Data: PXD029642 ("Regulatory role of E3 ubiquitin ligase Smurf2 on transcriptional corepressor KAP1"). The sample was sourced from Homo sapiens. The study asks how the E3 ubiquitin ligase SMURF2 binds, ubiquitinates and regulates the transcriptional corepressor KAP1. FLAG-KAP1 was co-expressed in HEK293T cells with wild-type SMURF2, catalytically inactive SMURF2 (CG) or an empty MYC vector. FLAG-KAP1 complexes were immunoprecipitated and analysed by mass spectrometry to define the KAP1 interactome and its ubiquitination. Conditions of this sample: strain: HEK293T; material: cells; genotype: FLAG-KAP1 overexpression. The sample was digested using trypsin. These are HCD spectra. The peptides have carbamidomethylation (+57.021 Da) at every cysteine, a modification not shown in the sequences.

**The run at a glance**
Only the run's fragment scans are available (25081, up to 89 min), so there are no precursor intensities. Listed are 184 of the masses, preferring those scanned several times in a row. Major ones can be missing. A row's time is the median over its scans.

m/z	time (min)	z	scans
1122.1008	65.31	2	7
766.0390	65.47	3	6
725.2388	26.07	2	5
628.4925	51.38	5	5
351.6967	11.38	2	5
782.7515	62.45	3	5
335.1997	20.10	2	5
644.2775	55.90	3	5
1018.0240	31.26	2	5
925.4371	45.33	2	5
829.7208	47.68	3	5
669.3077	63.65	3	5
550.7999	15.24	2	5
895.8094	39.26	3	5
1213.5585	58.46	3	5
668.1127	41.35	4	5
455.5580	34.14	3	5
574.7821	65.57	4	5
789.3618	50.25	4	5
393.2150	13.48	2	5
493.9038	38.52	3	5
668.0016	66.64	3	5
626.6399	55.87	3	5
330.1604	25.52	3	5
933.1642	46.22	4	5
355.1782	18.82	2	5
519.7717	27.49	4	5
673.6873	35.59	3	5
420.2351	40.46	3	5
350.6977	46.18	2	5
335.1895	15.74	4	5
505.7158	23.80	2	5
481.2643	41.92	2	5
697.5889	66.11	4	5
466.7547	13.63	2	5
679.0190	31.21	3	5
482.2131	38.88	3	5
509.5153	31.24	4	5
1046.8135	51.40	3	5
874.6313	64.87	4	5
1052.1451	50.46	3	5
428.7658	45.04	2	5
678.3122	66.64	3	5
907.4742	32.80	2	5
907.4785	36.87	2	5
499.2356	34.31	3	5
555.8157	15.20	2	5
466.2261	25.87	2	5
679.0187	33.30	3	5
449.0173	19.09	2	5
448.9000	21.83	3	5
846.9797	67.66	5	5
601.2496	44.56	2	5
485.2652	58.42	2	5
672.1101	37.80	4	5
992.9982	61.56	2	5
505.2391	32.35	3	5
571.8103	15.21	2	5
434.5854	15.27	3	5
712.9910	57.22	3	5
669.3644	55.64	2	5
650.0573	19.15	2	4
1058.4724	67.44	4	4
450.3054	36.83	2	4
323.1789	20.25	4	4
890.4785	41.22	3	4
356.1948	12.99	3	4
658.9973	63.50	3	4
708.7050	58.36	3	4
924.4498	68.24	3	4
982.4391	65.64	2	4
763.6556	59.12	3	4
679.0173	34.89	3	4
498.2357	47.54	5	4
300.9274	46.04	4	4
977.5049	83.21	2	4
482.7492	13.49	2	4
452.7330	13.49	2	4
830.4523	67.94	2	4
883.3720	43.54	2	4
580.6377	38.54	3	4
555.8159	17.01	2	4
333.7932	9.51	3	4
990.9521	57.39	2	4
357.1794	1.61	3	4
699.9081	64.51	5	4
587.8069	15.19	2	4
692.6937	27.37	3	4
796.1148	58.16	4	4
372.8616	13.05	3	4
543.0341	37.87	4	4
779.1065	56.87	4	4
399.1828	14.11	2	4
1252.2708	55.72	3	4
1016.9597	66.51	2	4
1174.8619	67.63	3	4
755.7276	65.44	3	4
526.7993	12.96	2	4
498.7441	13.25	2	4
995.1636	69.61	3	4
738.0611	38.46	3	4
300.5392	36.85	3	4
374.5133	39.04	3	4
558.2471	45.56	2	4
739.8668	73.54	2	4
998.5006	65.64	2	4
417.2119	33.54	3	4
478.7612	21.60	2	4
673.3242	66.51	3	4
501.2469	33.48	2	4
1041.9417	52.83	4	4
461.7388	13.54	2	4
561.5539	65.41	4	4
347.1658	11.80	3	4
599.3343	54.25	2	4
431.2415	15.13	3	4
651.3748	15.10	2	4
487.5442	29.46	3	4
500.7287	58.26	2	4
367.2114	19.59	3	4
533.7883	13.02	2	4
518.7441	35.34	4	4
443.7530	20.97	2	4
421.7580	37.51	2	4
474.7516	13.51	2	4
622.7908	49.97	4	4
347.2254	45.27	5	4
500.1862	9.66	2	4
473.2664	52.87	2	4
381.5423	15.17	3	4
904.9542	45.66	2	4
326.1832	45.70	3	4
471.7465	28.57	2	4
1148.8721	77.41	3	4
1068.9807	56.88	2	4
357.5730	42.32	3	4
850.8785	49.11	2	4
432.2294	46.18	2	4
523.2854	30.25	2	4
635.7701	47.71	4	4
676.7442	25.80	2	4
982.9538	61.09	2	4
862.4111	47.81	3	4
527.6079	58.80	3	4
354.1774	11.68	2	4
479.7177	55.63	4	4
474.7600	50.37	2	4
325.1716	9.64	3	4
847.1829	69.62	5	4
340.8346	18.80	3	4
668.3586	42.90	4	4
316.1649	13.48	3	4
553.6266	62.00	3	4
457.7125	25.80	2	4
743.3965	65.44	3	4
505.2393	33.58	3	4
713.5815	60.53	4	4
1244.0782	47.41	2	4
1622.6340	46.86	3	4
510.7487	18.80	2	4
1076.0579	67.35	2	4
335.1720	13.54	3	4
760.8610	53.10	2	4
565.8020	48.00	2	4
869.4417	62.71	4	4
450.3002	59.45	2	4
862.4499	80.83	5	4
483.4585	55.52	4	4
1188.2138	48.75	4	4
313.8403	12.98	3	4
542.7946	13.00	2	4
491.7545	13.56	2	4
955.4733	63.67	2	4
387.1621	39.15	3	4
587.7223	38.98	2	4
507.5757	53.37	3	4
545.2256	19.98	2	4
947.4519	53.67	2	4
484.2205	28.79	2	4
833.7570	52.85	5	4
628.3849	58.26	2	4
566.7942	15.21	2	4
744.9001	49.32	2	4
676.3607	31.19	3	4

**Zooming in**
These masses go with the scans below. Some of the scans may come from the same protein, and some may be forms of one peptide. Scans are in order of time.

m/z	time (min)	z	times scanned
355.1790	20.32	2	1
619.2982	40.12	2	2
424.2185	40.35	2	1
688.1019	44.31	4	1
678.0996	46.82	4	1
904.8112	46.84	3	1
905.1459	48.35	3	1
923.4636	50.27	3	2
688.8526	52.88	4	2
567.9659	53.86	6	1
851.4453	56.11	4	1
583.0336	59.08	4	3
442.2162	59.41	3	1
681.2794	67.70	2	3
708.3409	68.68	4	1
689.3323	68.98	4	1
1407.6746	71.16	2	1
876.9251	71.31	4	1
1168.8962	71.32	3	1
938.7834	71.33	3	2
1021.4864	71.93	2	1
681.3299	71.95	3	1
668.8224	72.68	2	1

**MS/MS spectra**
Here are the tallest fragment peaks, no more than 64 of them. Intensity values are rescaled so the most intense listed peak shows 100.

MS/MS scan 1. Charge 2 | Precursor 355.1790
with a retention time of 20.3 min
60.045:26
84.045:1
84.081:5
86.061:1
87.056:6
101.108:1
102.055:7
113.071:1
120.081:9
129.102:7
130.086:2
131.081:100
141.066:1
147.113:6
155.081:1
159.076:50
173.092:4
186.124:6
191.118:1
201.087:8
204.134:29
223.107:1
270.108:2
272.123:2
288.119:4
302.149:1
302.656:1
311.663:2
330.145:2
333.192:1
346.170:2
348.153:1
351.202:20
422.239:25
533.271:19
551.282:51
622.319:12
Annotated peaks: 147.113 [y1 +K]; 204.134 [y2 +G]; 351.202 [y3 +F]; 422.239 [y4 +A]; 551.282 [y5 +E]; 622.319 [y6 +A]; 311.663 [y6^2]; 159.076 [b2 +SA]; 288.119 [b3 +E]; 129.102 [y1-H2O]; 130.086 [y1-NH3]; 186.124 [y2-H2O]; 333.192 [y3-H2O]; 533.271 [y5-H2O]; 302.656 [y6-H2O^2]; 141.066 [b2-H2O]; 270.108 [b3-H2O]; 60.045 [a1]; 131.081 [a2]; 346.170 [precursor-H2O^2]; 173.092 [int. AE-CO]; 201.087 [int. AE]; 272.123 [int. AEA]; 330.145 [int. EAF-H2O]; 348.153 [int. EAF]; 84.045 [immonium E-H2O]; 84.081 [immonium K-NH3]; 101.108 [immonium K]; 102.055 [immonium E]; 120.081 [immonium F]
Rank 1: SAEAFGK
Reliability: 99%

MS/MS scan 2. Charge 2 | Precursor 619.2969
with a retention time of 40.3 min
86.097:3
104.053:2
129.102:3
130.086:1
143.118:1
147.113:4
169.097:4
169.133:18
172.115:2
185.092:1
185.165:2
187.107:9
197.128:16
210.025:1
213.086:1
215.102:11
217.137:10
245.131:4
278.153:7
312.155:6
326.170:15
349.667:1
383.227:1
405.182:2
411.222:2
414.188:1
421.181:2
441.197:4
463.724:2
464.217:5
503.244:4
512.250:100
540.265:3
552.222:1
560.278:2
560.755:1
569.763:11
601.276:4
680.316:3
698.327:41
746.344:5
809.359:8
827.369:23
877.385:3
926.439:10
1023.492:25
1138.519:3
Annotated peaks: 147.113 [y1 +K]; 278.153 [y2 +M]; 464.217 [y4 +GE]; 601.276 [y5 +H]; 698.327 [y6 +P]; 349.667 [y6^2]; 827.369 [y7 +E]; 414.188 [y7^2]; 926.439 [y8 +V]; 463.724 [y8^2]; 1023.492 [y9 +P]; 512.250 [y9^2]; 1138.519 [y10 +D]; 569.763 [y10^2]; 215.102 [b2 +VD]; 312.155 [b3 +P]; 411.222 [b4 +V]; 540.265 [b5 +E]; 129.102 [y1-H2O]; 130.086 [y1-NH3]; 680.316 [y6-H2O]; 809.359 [y7-H2O]; 405.182 [y7-H2O^2]; 503.244 [y9-H2O^2]; 560.755 [y10-H2O^2]; 187.107 [a2]; 383.227 [a4]; 169.133 [int. PV-CO]; 185.092 [int. DP-CO]; 197.128 [int. PV]; 213.086 [int. DP]; 326.170 [int. PVE]; 421.181 [int. EPHG]; 441.197 [int. DPVE]; 552.222 [int. PHGEM]; 560.278 [int. PVEPH]; 104.053 [immonium M]
Rank 1: VDPVEPHGEMK
Reliability: 99%

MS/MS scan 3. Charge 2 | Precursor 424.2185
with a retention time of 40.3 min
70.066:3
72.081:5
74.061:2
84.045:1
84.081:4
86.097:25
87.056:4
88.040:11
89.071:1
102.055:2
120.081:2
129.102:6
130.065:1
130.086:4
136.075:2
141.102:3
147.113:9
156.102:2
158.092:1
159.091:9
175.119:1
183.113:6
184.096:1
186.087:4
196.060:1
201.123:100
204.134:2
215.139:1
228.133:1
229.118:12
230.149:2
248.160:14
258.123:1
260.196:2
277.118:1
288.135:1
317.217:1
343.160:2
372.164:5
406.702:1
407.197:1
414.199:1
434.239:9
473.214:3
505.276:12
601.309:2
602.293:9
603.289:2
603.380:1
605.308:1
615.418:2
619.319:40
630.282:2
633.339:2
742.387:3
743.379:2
Annotated peaks: 147.113 [y1 +K]; 248.160 [y2 +T]; 434.239 [y3 +W]; 505.276 [y4 +A]; 619.319 [y5 +N]; 229.118 [b2 +DL]; 343.160 [b3 +N]; 414.199 [b4 +A]; 129.102 [y1-H2O]; 130.086 [y1-NH3]; 230.149 [y2-H2O]; 601.309 [y5-H2O]; 602.293 [y5-NH3]; 88.040 [a1]; 201.123 [a2]; 158.092 [int. NA-CO]; 186.087 [int. NA]; 228.133 [int. LN]; 258.123 [int. AW]; 288.135 [int. WT]; 372.164 [int. NAW]; 473.214 [int. NAWT]; 74.061 [immonium T]; 84.081 [immonium K-NH3]; 86.097 [immonium L/I]; 87.056 [immonium N]; 159.091 [immonium W]
Rank 1: DLNAWTK
Reliability: 98%

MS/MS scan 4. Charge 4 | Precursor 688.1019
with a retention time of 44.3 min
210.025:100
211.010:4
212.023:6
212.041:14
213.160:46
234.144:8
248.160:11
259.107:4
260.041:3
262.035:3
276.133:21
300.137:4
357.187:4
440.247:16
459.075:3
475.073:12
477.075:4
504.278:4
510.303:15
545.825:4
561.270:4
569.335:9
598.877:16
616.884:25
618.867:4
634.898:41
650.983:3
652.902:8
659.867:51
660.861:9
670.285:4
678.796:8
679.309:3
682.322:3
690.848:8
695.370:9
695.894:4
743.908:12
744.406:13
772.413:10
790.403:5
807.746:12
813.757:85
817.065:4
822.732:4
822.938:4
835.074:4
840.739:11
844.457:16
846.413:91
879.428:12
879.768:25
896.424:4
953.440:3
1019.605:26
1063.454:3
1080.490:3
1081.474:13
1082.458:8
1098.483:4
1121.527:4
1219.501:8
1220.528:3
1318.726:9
Annotated peaks: 234.144 [y2 +SK]; 1019.605 [y10]; 510.303 [y10^2]; 545.825 [y11^2 +A]; 1318.726 [y13 +PM]; 659.867 [y13^2]; 440.247 [y13^3]; 743.908 [y15^2 +PA]; 772.413 [y16^2 +G]; 822.938 [y17^2 +T]; 822.732 [y24^3]; 846.413 [y25^3 +A]; 879.428 [y26^3 +V]; 213.160 [b2 +IV]; 569.335 [b5 +AER]; 300.137 [int. APM]; 357.187 [int. AER]; 744.406 [y15^2 iso1]; 879.768 [y26^3 iso1]
Rank 1: IVAERPGTNS(+79.97)TGPAPMAPPRAPGPLSK
Reliability: 40%
Alternative assignments: IVAERPGT(+79.97)NSTGPAPMAPPRAPGPLSK, probability 40%; IVAERPGTNST(+79.97)GPAPMAPPRAPGPLSK, probability 10%
The fragments leave the site open.

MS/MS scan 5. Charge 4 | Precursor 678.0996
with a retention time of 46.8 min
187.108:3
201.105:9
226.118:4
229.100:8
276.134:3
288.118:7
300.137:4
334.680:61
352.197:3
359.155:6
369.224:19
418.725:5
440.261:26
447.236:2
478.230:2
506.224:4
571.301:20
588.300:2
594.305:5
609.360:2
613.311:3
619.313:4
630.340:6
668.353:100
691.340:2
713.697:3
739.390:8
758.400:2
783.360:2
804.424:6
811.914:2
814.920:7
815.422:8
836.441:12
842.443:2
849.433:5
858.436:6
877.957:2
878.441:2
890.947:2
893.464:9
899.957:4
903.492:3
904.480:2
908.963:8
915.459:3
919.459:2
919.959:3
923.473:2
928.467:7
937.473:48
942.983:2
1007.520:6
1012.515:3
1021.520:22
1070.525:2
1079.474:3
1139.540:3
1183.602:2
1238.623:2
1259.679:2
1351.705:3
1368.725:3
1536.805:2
Annotated peaks: 369.224 [y3 +PPR]; 440.261 [y4 +A]; 571.301 [y5 +M]; 668.353 [y6 +P]; 334.680 [y6^2]; 739.390 [y7 +A]; 836.441 [y8 +P]; 418.725 [y8^2]; 893.464 [y9 +G]; 447.236 [y9^2]; 288.118 [b3 +SAE]; 359.155 [b4 +A]; 506.224 [b5 +F]; 691.340 [b7 +GK]; 804.424 [b8 +I]; 903.492 [b9 +V]; 1259.679 [b12 +AER]; 630.340 [b12^2]; 814.920 [b16^2]; 858.436 [b17^2 +S]; 908.963 [b18^2 +T]; 937.473 [b19^2 +G]; 1021.520 [b21^2 +PA]; 713.697 [b22^3 +P]; 352.197 [y3-NH3]; 849.433 [b17-H2O^2]; 899.957 [b18-H2O^2]; 928.467 [b19-H2O^2]; 1012.515 [b21-H2O^2]; 478.230 [a5]; 201.105 [int. PM-CO]; 226.118 [int. GPA]; 229.100 [int. PM]; 276.134 [int. AFG]; 300.137 [int. APM]; 815.422 [b16^2 iso1]
Rank 1: SAEAFGKIVAERPGTNSTGPAPMAPPR
Reliability: 99%

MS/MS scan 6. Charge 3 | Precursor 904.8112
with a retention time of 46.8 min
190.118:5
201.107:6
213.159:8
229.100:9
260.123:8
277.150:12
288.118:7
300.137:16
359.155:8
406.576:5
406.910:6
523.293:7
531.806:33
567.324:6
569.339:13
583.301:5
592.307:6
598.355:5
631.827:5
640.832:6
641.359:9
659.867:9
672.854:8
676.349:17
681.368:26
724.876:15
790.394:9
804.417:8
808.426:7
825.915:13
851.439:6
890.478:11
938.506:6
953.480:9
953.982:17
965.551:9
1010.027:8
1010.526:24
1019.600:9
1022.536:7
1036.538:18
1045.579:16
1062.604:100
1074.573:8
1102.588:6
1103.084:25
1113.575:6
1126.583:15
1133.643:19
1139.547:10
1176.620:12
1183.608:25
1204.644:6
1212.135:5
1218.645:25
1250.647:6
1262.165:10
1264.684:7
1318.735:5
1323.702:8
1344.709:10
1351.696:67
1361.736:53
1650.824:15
Annotated peaks: 953.982 [y19^2]; 1010.526 [y20^2 +I]; 1074.573 [y21^2 +K]; 1103.084 [y22^2 +G]; 1176.620 [y23^2 +F]; 1212.135 [y24^2 +A]; 808.426 [y24^3]; 851.439 [y25^3 +E]; 288.118 [b3 +SAE]; 359.155 [b4 +A]; 260.123 [a3]
Rank 1: SAEAFGKIVAERPGTN(+0.98)STGPAPMAPPR via the M+2 peak
Reliability: 45%
Alternative assignments: SAEAFGKIVAERPGTNSTGPAPMAPPR via the M+3 peak, probability 15%; other, probability 40%
A deamidated peptide is hard to tell from a heavier isotope of the unmodified one.

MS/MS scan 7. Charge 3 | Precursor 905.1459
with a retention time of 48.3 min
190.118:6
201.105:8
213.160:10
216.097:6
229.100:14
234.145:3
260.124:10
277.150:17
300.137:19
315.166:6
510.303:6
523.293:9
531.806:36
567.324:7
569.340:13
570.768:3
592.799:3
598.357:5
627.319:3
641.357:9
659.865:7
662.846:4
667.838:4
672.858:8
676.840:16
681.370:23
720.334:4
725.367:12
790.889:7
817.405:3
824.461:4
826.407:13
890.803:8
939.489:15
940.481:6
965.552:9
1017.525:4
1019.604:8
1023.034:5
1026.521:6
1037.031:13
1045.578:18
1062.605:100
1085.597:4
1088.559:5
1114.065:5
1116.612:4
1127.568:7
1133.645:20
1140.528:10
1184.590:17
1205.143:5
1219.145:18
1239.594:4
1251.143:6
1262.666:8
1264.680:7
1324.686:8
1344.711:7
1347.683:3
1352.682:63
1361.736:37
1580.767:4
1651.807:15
Annotated peaks: 234.145 [y2 +SK]; 598.357 [y6]; 1019.604 [y10]; 510.303 [y10^2]; 1251.143 [y25^2]; 213.160 [b2 +IV]; 569.340 [b5 +AER]; 824.461 [b8 +PGT]
Rank 1: IVAERPGTNS(+27.99)TGPAPM(+15.99)APPRAPGPLSK
Reliability: 15%
Alternative assignments: IVAERPGTNST(+27.99)GPAPM(+15.99)APPRAPGPLSK, probability 10%; other, probability 75%
The fragments leave the site open.

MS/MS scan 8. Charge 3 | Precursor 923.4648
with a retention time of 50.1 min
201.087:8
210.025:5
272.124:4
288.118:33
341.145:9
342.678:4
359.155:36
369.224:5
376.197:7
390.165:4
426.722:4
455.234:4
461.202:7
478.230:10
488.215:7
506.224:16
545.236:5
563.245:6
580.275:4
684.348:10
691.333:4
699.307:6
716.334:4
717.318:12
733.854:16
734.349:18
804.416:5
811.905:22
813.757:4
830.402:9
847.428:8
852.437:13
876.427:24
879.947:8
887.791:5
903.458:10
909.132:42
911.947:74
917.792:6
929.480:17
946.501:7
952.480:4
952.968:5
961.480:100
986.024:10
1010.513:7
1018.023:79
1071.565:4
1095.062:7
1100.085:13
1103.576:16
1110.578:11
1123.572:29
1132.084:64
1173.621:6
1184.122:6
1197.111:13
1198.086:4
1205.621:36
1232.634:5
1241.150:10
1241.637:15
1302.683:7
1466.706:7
Relative to scan 5, the neutral mass is about 59.00 Da heavier. Recurring here: scan 5's b3, b4, b5 and y3.
Annotated peaks: 369.224 [y3 +PPR]; 684.348 [y6 +PM(+15.99)A]; 342.678 [y6^2]; 852.437 [y8 +PA]; 426.722 [y8^2]; 455.234 [y9^2 +G]; 1010.513 [y10 +T]; 1466.706 [y15]; 733.854 [y15^2]; 811.905 [y16^2 +R]; 876.427 [y17^2 +E]; 911.947 [y18^2 +A]; 961.480 [y19^2 +V]; 1018.023 [y20^2 +I]; 1103.576 [y21^2 +K(+43.01)]; 1132.084 [y22^2 +G]; 1205.621 [y23^2 +F]; 1241.150 [y24^2 +A]; 288.118 [b3 +SAE]; 359.155 [b4 +A]; 506.224 [b5 +F]; 563.245 [b6 +G]; 734.349 [b7 +K(+43.01)]; 847.428 [b8 +I]; 946.501 [b9 +V]; 1302.683 [b12 +AER]; 879.947 [b17^2]; 952.480 [y19-H2O^2]; 952.968 [y19-NH3^2]; 986.024 [y20-CH4SO^2]; 1095.062 [y21-NH3^2]; 1100.085 [y22-CH4SO^2]; 1123.572 [y22-NH3^2]; 1173.621 [y23-CH4SO^2]; 1197.111 [y23-NH3^2]; 1232.634 [y24-NH3^2]; 341.145 [b4-H2O]; 488.215 [b5-H2O]; 545.236 [b6-H2O]; 716.334 [b7-H2O]; 717.318 [b7-NH3]; 830.402 [b8-NH3]; 929.480 [b9-NH3]; 478.230 [a5]; 917.792 [precursor-NH3^3]; 201.087 [int. AE]; 272.124 [int. AEA]; 376.197 [int. FGK(+43.01)]
Rank 1: SAEAFGK(+43.01)IVAERPGTNSTGPAPM(+15.99)APPR
Reliability: 85%
Alternative assignments: other, probability 15%

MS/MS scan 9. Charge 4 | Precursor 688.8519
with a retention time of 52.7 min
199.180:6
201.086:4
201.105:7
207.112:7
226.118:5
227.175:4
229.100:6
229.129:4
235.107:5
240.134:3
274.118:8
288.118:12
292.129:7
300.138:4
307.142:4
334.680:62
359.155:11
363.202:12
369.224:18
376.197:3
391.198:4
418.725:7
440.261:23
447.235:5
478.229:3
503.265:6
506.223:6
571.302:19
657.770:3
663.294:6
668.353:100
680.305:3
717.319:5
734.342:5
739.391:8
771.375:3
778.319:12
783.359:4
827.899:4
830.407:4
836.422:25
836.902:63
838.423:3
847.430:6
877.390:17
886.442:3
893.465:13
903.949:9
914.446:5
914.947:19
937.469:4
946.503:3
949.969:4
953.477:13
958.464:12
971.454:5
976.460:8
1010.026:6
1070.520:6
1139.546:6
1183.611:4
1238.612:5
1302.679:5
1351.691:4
Compared with scan 8, this peptide measures about 15.99 Da lighter. Recurring here: that scan's b3, b4, b5, b7, b8, b9, b12 and y3. Shifted by that mass, divided by the ion's charge: scan 8's y6 to 668.353, y6^2 to 334.680, y8^2 to 418.725, y9^2 to 447.235, y18^2 to 903.949.
Annotated peaks: 369.224 [y3 +PPR]; 440.261 [y4 +A]; 571.302 [y5 +M]; 668.353 [y6 +P]; 334.680 [y6^2]; 739.391 [y7 +A]; 418.725 [y8^2 +P]; 893.465 [y9 +G]; 447.235 [y9^2]; 903.949 [y18^2]; 953.477 [y19^2 +V]; 1010.026 [y20^2 +I]; 288.118 [b3 +SAE]; 359.155 [b4 +A]; 506.223 [b5 +F]; 734.342 [b7 +GK(+43.01)]; 847.430 [b8 +I]; 946.503 [b9 +V]; 1302.679 [b12 +AER]; 836.422 [b16^2]; 717.319 [b7-NH3]; 830.407 [b8-NH3]; 949.969 [b19-H2O^2]; 478.229 [a5]; 201.086 [int. AE]; 201.105 [int. PM-CO]; 226.118 [int. GPA]; 229.100 [int. PM]; 229.129 [int. GK(+43.01)]; 300.138 [int. APM]; 376.197 [int. FGK(+43.01)]
Rank 1: SAEAFGK(+43.01)IVAERPGTNSTGPAPMAPPR
Reliability: 90%

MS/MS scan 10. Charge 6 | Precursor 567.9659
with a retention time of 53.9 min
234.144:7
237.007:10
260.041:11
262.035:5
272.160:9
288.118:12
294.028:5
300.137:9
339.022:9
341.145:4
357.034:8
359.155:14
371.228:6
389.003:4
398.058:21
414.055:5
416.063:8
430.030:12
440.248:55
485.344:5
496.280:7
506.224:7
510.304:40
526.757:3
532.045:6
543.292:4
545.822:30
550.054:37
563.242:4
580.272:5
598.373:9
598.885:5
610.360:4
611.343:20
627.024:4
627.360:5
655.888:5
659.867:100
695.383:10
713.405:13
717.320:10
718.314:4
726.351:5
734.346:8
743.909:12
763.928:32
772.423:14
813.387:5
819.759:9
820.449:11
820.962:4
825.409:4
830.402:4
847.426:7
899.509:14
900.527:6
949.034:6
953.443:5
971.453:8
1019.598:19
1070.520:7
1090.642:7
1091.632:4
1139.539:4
Annotated peaks: 234.144 [y2 +SK]; 1019.598 [y10]; 510.304 [y10^2]; 1090.642 [y11 +A]; 545.822 [y11^2]; 611.343 [y12^2 +M]; 659.867 [y13^2 +P]; 440.248 [y13^3]; 695.383 [y14^2 +A]; 743.909 [y15^2 +P]; 496.280 [y15^3]; 772.423 [y16^2 +G]; 819.759 [y25^3]; 288.118 [b3 +SAE]; 359.155 [b4 +A]; 506.224 [b5 +F]; 563.242 [b6 +G]; 734.346 [b7 +K(+43.01)]; 847.426 [b8 +I]; 341.145 [b4-H2O]; 717.320 [b7-NH3]; 830.402 [b8-NH3]; 300.137 [int. APM]
Rank 1: SAEAFGK(+43.01)IVAERPGTNSTGPAPMAPPRAPGPLSK
Reliability: 40%
Alternative assignments: other, probability 60%

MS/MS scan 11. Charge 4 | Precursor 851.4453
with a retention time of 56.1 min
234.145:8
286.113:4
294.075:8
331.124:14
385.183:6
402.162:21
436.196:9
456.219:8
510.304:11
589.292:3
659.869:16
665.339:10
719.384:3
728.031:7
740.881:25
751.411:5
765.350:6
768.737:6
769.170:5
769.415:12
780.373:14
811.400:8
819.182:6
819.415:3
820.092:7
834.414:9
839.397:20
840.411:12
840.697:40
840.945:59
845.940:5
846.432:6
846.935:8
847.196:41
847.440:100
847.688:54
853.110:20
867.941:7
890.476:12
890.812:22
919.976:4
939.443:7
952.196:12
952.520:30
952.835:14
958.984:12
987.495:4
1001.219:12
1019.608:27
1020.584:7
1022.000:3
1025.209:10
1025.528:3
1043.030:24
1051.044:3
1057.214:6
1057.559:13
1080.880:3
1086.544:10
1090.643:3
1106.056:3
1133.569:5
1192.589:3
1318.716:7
Annotated peaks: none made
Rank 1: unknown

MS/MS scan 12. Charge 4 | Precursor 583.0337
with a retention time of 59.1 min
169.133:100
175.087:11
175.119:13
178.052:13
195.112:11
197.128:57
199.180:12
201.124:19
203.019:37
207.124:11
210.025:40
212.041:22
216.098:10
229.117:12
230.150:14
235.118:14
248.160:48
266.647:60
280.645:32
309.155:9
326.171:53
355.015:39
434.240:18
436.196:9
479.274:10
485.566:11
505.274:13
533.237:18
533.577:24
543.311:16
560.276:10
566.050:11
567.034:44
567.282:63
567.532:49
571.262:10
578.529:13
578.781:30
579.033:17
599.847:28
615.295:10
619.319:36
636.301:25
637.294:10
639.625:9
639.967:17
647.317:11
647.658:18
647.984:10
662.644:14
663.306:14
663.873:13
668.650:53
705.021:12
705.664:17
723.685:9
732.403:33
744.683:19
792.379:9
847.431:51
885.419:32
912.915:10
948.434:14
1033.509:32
Relative to scan 3, the neutral mass is about 1481.68 Da heavier. Recurring here: that scan's y2, y3, y4 and y5.
Annotated peaks: 248.160 [y2 +TK]; 434.240 [y3 +W]; 505.274 [y4 +A]; 619.319 [y5 +N]; 732.403 [y6 +L]; 847.431 [y7 +D]; 1033.509 [y8 +W]; 792.379 [y12^2]; 885.419 [y14^2 +GE]; 636.301 [y15^3 +H]; 668.650 [y16^3 +P]; 744.683 [y18^3 +VE]; 197.128 [b2 +PV]; 326.171 [b3 +E]; 560.276 [b5 +PH]; 280.645 [b5^2]; 309.155 [b6^2 +G]; 533.237 [b13^3]; 912.915 [b15^2 +LN]; 948.434 [b16^2 +A]; 230.150 [y2-H2O]; 169.133 [a2]; 567.034 [precursor-CH4SO^4]; 578.529 [precursor-H2O^4]; 201.124 [int. VE-CO]; 207.124 [int. PH-CO]; 229.117 [int. VE]; 235.118 [int. PH]; 567.282 [precursor-CH4SO^4 iso1]; 567.532 [precursor-CH4SO^4 iso2]; 578.781 [precursor-H2O^4 iso1]; 579.033 [precursor-H2O^4 iso2]
Rank 1: PVEPHGEM(+15.99)KFQWDLNAWTK
Reliability: 98%

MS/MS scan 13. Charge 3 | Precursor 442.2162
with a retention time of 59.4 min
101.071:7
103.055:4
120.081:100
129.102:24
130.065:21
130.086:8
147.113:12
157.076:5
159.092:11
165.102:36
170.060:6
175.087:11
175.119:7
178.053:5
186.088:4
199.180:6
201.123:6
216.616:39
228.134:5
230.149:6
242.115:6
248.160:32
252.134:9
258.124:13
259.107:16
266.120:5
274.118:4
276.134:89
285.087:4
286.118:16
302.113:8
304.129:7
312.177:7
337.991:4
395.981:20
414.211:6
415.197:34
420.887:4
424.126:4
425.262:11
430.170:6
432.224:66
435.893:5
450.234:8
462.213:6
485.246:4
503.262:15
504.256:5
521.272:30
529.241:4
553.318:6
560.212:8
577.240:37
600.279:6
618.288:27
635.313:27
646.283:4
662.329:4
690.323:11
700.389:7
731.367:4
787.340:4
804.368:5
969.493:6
Annotated peaks: 147.113 [y1 +K]; 248.160 [y2 +T]; 450.234 [y3 +W(+15.99)]; 521.272 [y4 +A]; 635.313 [y5 +N]; 276.134 [b2 +FQ]; 462.213 [b3 +W]; 577.240 [b4 +D]; 690.323 [b5 +L]; 804.368 [b6 +N]; 129.102 [y1-H2O]; 130.086 [y1-NH3]; 230.149 [y2-H2O]; 432.224 [y3-H2O]; 216.616 [y3-H2O^2]; 503.262 [y4-H2O]; 252.134 [y4-H2O^2]; 618.288 [y5-NH3]; 731.367 [y6-NH3]; 258.124 [b2-H2O]; 259.107 [b2-NH3]; 560.212 [b4-NH3]; 787.340 [b6-NH3]; 662.329 [a5]; 186.088 [int. NA]; 228.134 [int. LN]; 274.118 [int. AW(+15.99)]; 286.118 [int. W(+15.99)T-H2O]; 302.113 [int. WD]; 304.129 [int. W(+15.99)T]; 415.197 [int. WDL]; 430.170 [int. QWD]; 529.241 [int. WDLN]; 101.071 [immonium Q]; 120.081 [immonium F]; 159.092 [immonium W]
Rank 1: FQWDLNAW(+15.99)TK
Reliability: 90%

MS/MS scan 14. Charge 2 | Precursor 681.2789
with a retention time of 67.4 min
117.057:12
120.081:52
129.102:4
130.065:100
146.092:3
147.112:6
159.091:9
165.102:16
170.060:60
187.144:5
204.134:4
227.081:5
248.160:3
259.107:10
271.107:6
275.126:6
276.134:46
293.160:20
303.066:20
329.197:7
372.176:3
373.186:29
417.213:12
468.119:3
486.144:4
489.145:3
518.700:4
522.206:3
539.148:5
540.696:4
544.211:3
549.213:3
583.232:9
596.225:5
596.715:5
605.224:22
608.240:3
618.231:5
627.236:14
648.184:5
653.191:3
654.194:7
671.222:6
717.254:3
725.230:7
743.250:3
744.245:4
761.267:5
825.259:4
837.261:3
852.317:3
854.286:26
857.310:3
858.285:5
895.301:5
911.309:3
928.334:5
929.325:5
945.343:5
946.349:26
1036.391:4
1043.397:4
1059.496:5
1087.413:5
Compared with scan 13, the neutral mass is about 36.92 Da heavier. Recurring here: that scan's b2, y1 and y2.
Annotated peaks: 147.112 [y1 +K]; 248.160 [y2 +T]; 276.134 [b2 +FQ]; 129.102 [y1-H2O]; 417.213 [y3-NH3]; 259.107 [b2-NH3]; 725.230 [b5-H2O]; 120.081 [immonium F]; 159.091 [immonium W]
Rank 1: FQWDLNAWTK with an iron(III) ion in place of three protons (+52.911 Da); the site is not settled
Reliability: 90%

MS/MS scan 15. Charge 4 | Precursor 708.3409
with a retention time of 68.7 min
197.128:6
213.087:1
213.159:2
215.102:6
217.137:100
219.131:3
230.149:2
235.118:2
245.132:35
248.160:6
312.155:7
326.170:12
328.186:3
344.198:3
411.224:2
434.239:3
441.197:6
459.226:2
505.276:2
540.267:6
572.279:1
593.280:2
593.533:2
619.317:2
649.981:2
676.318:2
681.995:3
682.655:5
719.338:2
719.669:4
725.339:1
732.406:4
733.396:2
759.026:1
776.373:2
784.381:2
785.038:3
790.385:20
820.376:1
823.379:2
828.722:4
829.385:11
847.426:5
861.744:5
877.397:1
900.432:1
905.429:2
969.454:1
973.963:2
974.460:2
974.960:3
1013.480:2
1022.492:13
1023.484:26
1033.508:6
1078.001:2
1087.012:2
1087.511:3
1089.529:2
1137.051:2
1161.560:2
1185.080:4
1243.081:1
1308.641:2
Compared with scan 12, this peptide measures about 501.23 Da heavier. Recurring here: scan 12's y2, y3, y4, y5, y6, y7 and y8.
Annotated peaks: 248.160 [y2 +TK]; 434.239 [y3 +W]; 505.276 [y4 +A]; 619.317 [y5 +N]; 732.406 [y6 +L]; 847.426 [y7 +D]; 1033.508 [y8 +W]; 1161.560 [y9 +Q]; 1308.641 [y10 +F]; 759.026 [y18^3]; 900.432 [y22^3]; 245.132 [b2 +MI]; 344.198 [b3 +V]; 459.226 [b4 +D]; 784.381 [b7 +PVE]; 861.744 [b21^3]; 230.149 [y2-H2O]; 572.279 [y9-H2O^2]; 217.137 [a2]; 197.128 [int. PV]; 213.087 [int. DP]; 213.159 [int. IV]; 215.102 [int. VD]; 235.118 [int. PH]; 312.155 [int. VDP]; 326.170 [int. PVE]; 328.186 [int. IVD]; 411.224 [int. VDPV]; 441.197 [int. DPVE]
Rank 1: MIVDPVEPHGEM(+15.99)K(+43.01)FQWDLNAWTK
Reliability: 65%
Alternative assignments: MIVDPVEPH(+15.99)GEMK(+43.01)FQWDLNAWTK, probability 10%; other, probability 25%
The fragments leave the site open.

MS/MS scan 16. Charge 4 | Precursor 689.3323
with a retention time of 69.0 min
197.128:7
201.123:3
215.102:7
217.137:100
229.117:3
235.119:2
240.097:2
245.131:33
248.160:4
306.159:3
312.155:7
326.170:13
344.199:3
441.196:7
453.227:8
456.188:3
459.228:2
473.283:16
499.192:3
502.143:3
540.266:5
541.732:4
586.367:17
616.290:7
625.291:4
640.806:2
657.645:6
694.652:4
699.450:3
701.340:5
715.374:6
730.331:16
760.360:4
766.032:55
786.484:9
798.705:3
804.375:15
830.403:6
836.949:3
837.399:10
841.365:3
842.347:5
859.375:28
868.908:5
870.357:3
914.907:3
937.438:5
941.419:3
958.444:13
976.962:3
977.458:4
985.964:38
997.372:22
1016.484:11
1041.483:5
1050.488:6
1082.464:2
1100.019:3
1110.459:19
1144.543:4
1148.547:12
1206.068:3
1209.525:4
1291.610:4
Annotated peaks: 248.160 [y2 +TK]; 715.374 [y6]; 830.403 [y7 +D]; 1016.484 [y8 +W]; 1144.543 [y9 +Q]; 1291.610 [y10 +F]; 868.908 [y14^2]; 937.438 [y15^2 +H]; 625.291 [y15^3]; 985.964 [y16^2 +P]; 657.645 [y16^3]; 1050.488 [y17^2 +E]; 1100.019 [y18^2 +V]; 1148.547 [y19^2 +P]; 766.032 [y19^3]; 1206.068 [y20^2 +D]; 804.375 [y20^3]; 837.399 [y21^3 +V]; 245.131 [b2 +MI]; 344.199 [b3 +V]; 459.228 [b4 +D]; 976.962 [y16-H2O^2]; 977.458 [y16-NH3^2]; 1041.483 [y17-H2O^2]; 217.137 [a2]; 197.128 [int. PV]; 201.123 [int. VE-CO]; 215.102 [int. VD]; 229.117 [int. VE]; 235.119 [int. PH]; 312.155 [int. VDP]; 326.170 [int. PVE]; 441.196 [int. DPVE]; 456.188 [int. N(-17.03)AWT]
Rank 1: MIVDPVEPHGEMKFQWDLN(-17.03)AWTK
Reliability: 70%
Alternative assignments: other, probability 30%

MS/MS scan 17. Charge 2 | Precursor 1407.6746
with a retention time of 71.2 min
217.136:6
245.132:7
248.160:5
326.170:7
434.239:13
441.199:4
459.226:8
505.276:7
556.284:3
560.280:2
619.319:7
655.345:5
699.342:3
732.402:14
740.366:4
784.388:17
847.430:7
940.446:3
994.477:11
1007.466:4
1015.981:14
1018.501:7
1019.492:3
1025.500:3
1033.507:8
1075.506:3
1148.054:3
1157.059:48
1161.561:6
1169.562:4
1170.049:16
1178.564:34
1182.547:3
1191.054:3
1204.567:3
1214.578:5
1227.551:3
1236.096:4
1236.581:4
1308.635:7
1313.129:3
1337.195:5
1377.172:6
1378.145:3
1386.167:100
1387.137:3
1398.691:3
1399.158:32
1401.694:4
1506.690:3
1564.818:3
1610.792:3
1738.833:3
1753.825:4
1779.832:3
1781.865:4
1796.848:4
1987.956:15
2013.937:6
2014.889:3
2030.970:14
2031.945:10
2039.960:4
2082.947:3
Against scan 3, the neutral mass is about 1966.91 Da heavier. The peaks in common include scan 3's y2, y3, y4 and y5.
Annotated peaks: 248.160 [y2 +TK]; 434.239 [y3 +W]; 505.276 [y4 +A]; 619.319 [y5 +N]; 732.402 [y6 +L]; 847.430 [y7 +D]; 1033.507 [y8 +W]; 1161.561 [y9 +Q]; 1308.635 [y10 +F]; 740.366 [y11^2 +K(+43.01)]; 1610.792 [y12 +M]; 1796.848 [y14 +GE]; 2030.970 [y16 +PH]; 1015.981 [y16^2]; 1178.564 [y19^2 +PVE]; 245.132 [b2 +MI]; 459.226 [b4 +VD]; 556.284 [b5 +P]; 655.345 [b6 +V]; 784.388 [b7 +E]; 1018.501 [b9 +PH]; 1204.567 [b11 +GE]; 1506.690 [b13 +MK(+43.01)]; 2082.947 [b17]; 1191.054 [b20^2 +LNA]; 1779.832 [y14-NH3]; 2013.937 [y16-NH3]; 1007.466 [y16-NH3^2]; 1169.562 [y19-H2O^2]; 1170.049 [y19-NH3^2]; 1227.551 [y20-NH3^2]; 1182.547 [b20-NH3^2]; 217.136 [a2]; 1399.158 [precursor-NH3^2]; 326.170 [int. PVE]; 441.199 [int. DPVE]; 560.280 [int. PVEPH]
Rank 1: MIVDPVEPHGEMK(+43.01)FQWDLNAWTK
Reliability: 90%

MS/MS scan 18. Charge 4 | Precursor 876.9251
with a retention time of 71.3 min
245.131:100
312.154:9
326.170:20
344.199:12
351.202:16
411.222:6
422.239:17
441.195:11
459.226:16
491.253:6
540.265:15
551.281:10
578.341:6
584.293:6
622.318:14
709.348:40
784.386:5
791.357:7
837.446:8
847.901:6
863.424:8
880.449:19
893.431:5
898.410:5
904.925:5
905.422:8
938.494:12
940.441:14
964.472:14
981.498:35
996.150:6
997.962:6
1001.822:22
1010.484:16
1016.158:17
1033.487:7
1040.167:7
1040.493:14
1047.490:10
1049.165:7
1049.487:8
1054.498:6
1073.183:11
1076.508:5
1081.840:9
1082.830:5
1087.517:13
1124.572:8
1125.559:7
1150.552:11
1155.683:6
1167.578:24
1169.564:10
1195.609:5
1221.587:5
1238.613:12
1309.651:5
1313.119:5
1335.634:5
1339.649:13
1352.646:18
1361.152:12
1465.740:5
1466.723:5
Relative to scan 17, the neutral mass is about 690.34 Da heavier. The peaks in common include that scan's b2, b4 and b7. Shifted by that mass, divided by the ion's charge: scan 17's y16^2 to 1361.152 (y23^2 here).
Annotated peaks: 351.202 [y3 +FGK]; 422.239 [y4 +A]; 551.281 [y5 +E]; 622.318 [y6 +A]; 709.348 [y7 +S]; 880.449 [y8 +K(+43.01)]; 981.498 [y9 +T]; 491.253 [y9^2]; 1167.578 [y10 +W]; 584.293 [y10^2]; 1238.613 [y11 +A]; 1352.646 [y12 +N]; 1465.740 [y13 +L]; 1361.152 [y23^2]; 1016.158 [y26^3 +PVE]; 1054.498 [y27^3 +D]; 1087.517 [y28^3 +V]; 245.131 [b2 +MI]; 344.199 [b3 +V]; 459.226 [b4 +D]; 784.386 [b7 +PVE]; 1313.119 [b22^2]; 964.472 [y9-NH3]; 1150.552 [y10-NH3]; 1221.587 [y11-NH3]; 1335.634 [y12-NH3]; 863.424 [b8-H2O]; 312.154 [int. VDP]; 326.170 [int. PVE]; 411.222 [int. VDPV]; 441.195 [int. DPVE]
Rank 1: MIVDPVEPHGEMKFQWDLNAWTK(+43.01)SAEAFGK
Reliability: 90%

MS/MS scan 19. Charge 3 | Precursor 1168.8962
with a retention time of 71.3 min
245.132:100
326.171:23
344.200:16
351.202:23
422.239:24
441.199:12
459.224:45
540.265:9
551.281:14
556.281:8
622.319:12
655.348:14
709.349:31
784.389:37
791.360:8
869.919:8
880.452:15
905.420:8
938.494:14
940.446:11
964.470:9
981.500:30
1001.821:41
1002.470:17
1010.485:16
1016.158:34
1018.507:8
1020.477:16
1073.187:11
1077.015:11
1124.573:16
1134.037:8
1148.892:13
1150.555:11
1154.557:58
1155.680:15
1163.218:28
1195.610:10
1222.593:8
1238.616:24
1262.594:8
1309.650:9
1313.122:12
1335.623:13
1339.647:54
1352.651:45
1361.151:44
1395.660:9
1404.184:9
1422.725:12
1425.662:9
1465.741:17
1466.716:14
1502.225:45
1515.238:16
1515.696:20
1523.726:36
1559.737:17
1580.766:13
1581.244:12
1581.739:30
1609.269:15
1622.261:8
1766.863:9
Same neutral mass as scan 18, at another charge and at about the same time. Shared peaks include scan 18's y6, y7, y8, y9, y11, y12, y13 and y23^2.
Annotated peaks: 351.202 [y3 +FGK]; 422.239 [y4 +A]; 551.281 [y5 +E]; 622.319 [y6 +A]; 709.349 [y7 +S]; 880.452 [y8 +K(+43.01)]; 981.500 [y9 +T]; 1238.616 [y11 +AW]; 1352.651 [y12 +N]; 1465.741 [y13 +L]; 1580.766 [y14 +D]; 1766.863 [y15 +W]; 1361.151 [y23^2]; 1425.662 [y24^2 +E]; 1523.726 [y26^2 +PV]; 1581.244 [y27^2 +D]; 245.132 [b2 +MI]; 344.200 [b3 +V]; 459.224 [b4 +D]; 556.281 [b5 +P]; 655.348 [b6 +V]; 784.389 [b7 +E]; 1018.507 [b9 +PH]; 1335.623 [b12 +GEM]; 869.919 [b15^2 +KFQ]; 1020.477 [b17^2 +WD]; 1077.015 [b18^2 +L]; 1134.037 [b19^2 +N]; 1262.594 [b21^2 +AW]; 1313.122 [b22^2 +T]; 964.470 [y9-NH3]; 1150.555 [y10-NH3]; 1622.261 [y28-NH3^2]; 1163.218 [precursor-NH3^3]; 326.171 [int. PVE]; 441.199 [int. DPVE]; 1581.739 [y27^2 iso1]
Rank 1: MIVDPVEPHGEMKFQWDLNAWTK(+43.01)SAEAFGK
Reliability: 90%

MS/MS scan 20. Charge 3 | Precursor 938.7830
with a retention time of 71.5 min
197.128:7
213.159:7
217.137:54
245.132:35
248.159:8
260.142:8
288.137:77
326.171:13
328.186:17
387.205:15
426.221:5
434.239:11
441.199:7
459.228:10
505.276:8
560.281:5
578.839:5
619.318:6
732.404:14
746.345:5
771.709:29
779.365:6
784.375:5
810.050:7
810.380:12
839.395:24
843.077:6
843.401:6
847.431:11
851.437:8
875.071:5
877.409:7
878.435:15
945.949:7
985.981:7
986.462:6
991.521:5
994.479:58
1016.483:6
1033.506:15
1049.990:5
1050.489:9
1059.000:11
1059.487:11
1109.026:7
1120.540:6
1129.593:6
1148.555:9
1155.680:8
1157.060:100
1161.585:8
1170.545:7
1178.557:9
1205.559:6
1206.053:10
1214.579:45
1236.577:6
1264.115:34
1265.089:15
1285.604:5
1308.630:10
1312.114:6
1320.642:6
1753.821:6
The same neutral mass and time as scan 17, whose y4, y5, y6, y7, y8, y9, y10 and y19^2 recur. So it is probably the same peptide, although on its own this scan gives no match.
Annotated peaks: none made
Rank 1: unidentified

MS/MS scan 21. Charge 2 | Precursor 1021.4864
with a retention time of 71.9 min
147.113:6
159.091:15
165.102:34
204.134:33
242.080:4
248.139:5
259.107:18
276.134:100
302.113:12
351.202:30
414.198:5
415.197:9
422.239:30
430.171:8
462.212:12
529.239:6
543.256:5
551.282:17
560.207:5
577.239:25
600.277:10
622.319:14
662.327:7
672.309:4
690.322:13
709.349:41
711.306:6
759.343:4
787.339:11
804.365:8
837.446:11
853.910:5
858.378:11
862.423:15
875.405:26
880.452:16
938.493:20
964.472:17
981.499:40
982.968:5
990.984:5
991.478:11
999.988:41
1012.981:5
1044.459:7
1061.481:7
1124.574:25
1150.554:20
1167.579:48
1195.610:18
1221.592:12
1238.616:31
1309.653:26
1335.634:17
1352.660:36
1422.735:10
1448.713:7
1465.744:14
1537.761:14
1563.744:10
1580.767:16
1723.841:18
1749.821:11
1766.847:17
Against scan 19, this peptide measures about 1462.71 Da lighter. Shared peaks include scan 19's y7, y8, y9, y11, y12, y13, y14 and y15.
Annotated peaks: 147.113 [y1 +K]; 204.134 [y2 +G]; 351.202 [y3 +F]; 422.239 [y4 +A]; 551.282 [y5 +E]; 622.319 [y6 +A]; 709.349 [y7 +S]; 880.452 [y8 +K(+43.01)]; 981.499 [y9 +T]; 1167.579 [y10 +W]; 1238.616 [y11 +A]; 1352.660 [y12 +N]; 1465.744 [y13 +L]; 1580.767 [y14 +D]; 1766.847 [y15 +W]; 276.134 [b2 +FQ]; 462.212 [b3 +W]; 577.239 [b4 +D]; 690.322 [b5 +L]; 804.365 [b6 +N]; 875.405 [b7 +A]; 1061.481 [b8 +W]; 964.472 [y9-NH3]; 1150.554 [y10-NH3]; 1221.592 [y11-NH3]; 1335.634 [y12-NH3]; 1448.713 [y13-NH3]; 1563.744 [y14-NH3]; 1749.821 [y15-NH3]; 259.107 [b2-NH3]; 672.309 [b5-H2O]; 787.339 [b6-NH3]; 858.378 [b7-NH3]; 1044.459 [b8-NH3]; 248.139 [a2]; 662.327 [a5]; 1012.981 [precursor-NH3^2]; 302.113 [int. WD]; 414.198 [int. DLNA]; 415.197 [int. WDL]; 430.171 [int. QWD]; 529.239 [int. WDLN]; 543.256 [int. QWDL]; 159.091 [immonium W]
Rank 1: FQWDLNAWTK(+43.01)SAEAFGK
Reliability: 90%

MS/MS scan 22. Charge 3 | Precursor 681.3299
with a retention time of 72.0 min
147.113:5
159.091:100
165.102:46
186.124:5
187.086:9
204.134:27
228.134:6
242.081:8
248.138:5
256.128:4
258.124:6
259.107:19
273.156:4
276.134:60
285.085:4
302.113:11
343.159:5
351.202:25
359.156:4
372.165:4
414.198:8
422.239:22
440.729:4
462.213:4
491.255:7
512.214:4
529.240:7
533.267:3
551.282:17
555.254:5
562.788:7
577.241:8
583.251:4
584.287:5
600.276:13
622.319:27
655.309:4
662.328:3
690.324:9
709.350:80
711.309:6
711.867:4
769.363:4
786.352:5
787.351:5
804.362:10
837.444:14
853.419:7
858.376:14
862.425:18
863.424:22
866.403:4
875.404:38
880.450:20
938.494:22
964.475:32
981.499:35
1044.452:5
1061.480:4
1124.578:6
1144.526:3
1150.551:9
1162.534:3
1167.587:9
Same neutral mass as scan 21, at another charge and at about the same time. Recurring here: that scan's y3, y4, y5, y6, y7, y8, y9 and y10.
Annotated peaks: 147.113 [y1 +K]; 204.134 [y2 +G]; 351.202 [y3 +F]; 422.239 [y4 +A]; 551.282 [y5 +E]; 622.319 [y6 +A]; 709.350 [y7 +S]; 880.450 [y8 +K(+43.01)]; 440.729 [y8^2]; 981.499 [y9 +T]; 491.255 [y9^2]; 1167.587 [y10 +W]; 584.287 [y10^2]; 276.134 [b2 +FQ]; 462.213 [b3 +W]; 577.241 [b4 +D]; 690.324 [b5 +L]; 804.362 [b6 +N]; 875.404 [b7 +A]; 1061.480 [b8 +W]; 1162.534 [b9 +T]; 186.124 [y2-H2O]; 533.267 [y5-H2O]; 863.424 [y8-NH3]; 964.475 [y9-NH3]; 1150.551 [y10-NH3]; 258.124 [b2-H2O]; 259.107 [b2-NH3]; 786.352 [b6-H2O]; 858.376 [b7-NH3]; 1044.452 [b8-NH3]; 1144.526 [b9-H2O]; 248.138 [a2]; 662.328 [a5]; 228.134 [int. LN]; 273.156 [int. TK(+43.01)]; 302.113 [int. WD]; 343.159 [int. DLN]; 359.156 [int. SAEA]; 372.165 [int. NAW]; 414.198 [int. DLNA]; 529.240 [int. WDLN]; 159.091 [immonium W]
Rank 1: FQWDLNAWTK(+43.01)SAEAFGK
Reliability: 90%

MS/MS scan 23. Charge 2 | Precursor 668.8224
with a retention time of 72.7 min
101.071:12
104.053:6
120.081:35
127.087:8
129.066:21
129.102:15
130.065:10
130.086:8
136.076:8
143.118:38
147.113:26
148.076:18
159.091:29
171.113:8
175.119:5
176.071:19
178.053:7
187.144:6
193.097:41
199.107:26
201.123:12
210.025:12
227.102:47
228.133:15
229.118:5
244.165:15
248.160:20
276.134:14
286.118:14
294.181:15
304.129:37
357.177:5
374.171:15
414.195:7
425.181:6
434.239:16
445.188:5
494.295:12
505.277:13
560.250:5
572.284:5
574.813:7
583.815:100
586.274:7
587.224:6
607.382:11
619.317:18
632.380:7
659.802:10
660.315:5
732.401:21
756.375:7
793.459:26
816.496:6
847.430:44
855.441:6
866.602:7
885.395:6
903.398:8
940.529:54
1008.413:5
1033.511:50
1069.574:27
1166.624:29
Relative to scan 3, this peptide measures about 489.21 Da heavier. Shared peaks include that scan's y1, y2, y3, y4 and y5. Moved by the same mass: that scan's b4 to 903.398 (b7 here).
Annotated peaks: 147.113 [y1 +K]; 248.160 [y2 +T]; 434.239 [y3 +W]; 505.277 [y4 +A]; 619.317 [y5 +N]; 732.401 [y6 +L]; 847.430 [y7 +D]; 1033.511 [y8 +W]; 176.071 [b1 +(+27.99)-F]; 304.129 [b2 +Q]; 903.398 [b7]; 129.102 [y1-H2O]; 130.086 [y1-NH3]; 572.284 [y9-H2O^2]; 286.118 [b2-H2O]; 587.224 [b4-H2O]; 885.395 [b7-H2O]; 148.076 [a1]; 276.134 [a2]; 414.195 [int. DLNA]; 101.071 [immonium Q]; 120.081 [immonium F]; 159.091 [immonium W]
Rank 1: (+27.99)-FQWDLNAWTK
Reliability: 80%
Alternative assignments: other, probability 20%

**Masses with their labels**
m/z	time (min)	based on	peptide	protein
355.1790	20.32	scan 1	SAEAFGK	TRIM28
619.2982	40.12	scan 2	VDPVEPHGEMK	TRIM28
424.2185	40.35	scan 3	DLNAWTK	TRIM28
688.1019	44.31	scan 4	IVAERPGTNS(+79.97)TGPAPMAPPRAPGPLSK (site uncertain)	TRIM28
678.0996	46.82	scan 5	SAEAFGKIVAERPGTNSTGPAPMAPPR	TRIM28
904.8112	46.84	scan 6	SAEAFGKIVAERPGTN(+0.98)STGPAPMAPPR via the M+2 peak (only a guess)	TRIM28, if the peptide is right
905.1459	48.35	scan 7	IVAERPGTNS(+27.99)TGPAPM(+15.99)APPRAPGPLSK (only a guess)	TRIM28, if the peptide is right
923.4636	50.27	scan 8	SAEAFGK(+43.01)IVAERPGTNSTGPAPM(+15.99)APPR	TRIM28
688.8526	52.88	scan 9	SAEAFGK(+43.01)IVAERPGTNSTGPAPMAPPR	TRIM28
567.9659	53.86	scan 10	SAEAFGK(+43.01)IVAERPGTNSTGPAPMAPPRAPGPLSK (only a guess)	TRIM28, if the peptide is right
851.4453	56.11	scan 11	no label	-
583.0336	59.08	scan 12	PVEPHGEM(+15.99)KFQWDLNAWTK	TRIM28
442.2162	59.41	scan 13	FQWDLNAW(+15.99)TK	TRIM28
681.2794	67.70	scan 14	FQWDLNAWTK plus an iron(III) ion in place of three protons (+52.911 Da), site not determined	TRIM28
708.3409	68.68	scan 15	MIVDPVEPHGEM(+15.99)K(+43.01)FQWDLNAWTK (uncertain)	TRIM28, if the peptide is right
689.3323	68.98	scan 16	MIVDPVEPHGEMKFQWDLN(-17.03)AWTK (uncertain)	TRIM28, if the peptide is right
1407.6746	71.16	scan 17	MIVDPVEPHGEMK(+43.01)FQWDLNAWTK	TRIM28
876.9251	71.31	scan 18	MIVDPVEPHGEMKFQWDLNAWTK(+43.01)SAEAFGK	TRIM28
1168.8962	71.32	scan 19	MIVDPVEPHGEMKFQWDLNAWTK(+43.01)SAEAFGK	TRIM28
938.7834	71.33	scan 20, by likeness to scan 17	MIVDPVEPHGEMK(+43.01)FQWDLNAWTK	TRIM28
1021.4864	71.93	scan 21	FQWDLNAWTK(+43.01)SAEAFGK	TRIM28
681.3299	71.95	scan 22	FQWDLNAWTK(+43.01)SAEAFGK	TRIM28
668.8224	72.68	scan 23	(+27.99)-FQWDLNAWTK (uncertain)	TRIM28, if the peptide is right

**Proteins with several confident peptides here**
- Scans 1, 2, 3, 4, 5, 8, 9, 12, 13, 14, 17, 18, 19, 21 and 22: 10 peptides of Transcription intermediary factor 1-beta (TRIM28, Q13263). These scans cover residues 378-434 of its 835 residues. Scans 6, 7, 10, 15, 16 and 23 may belong here too.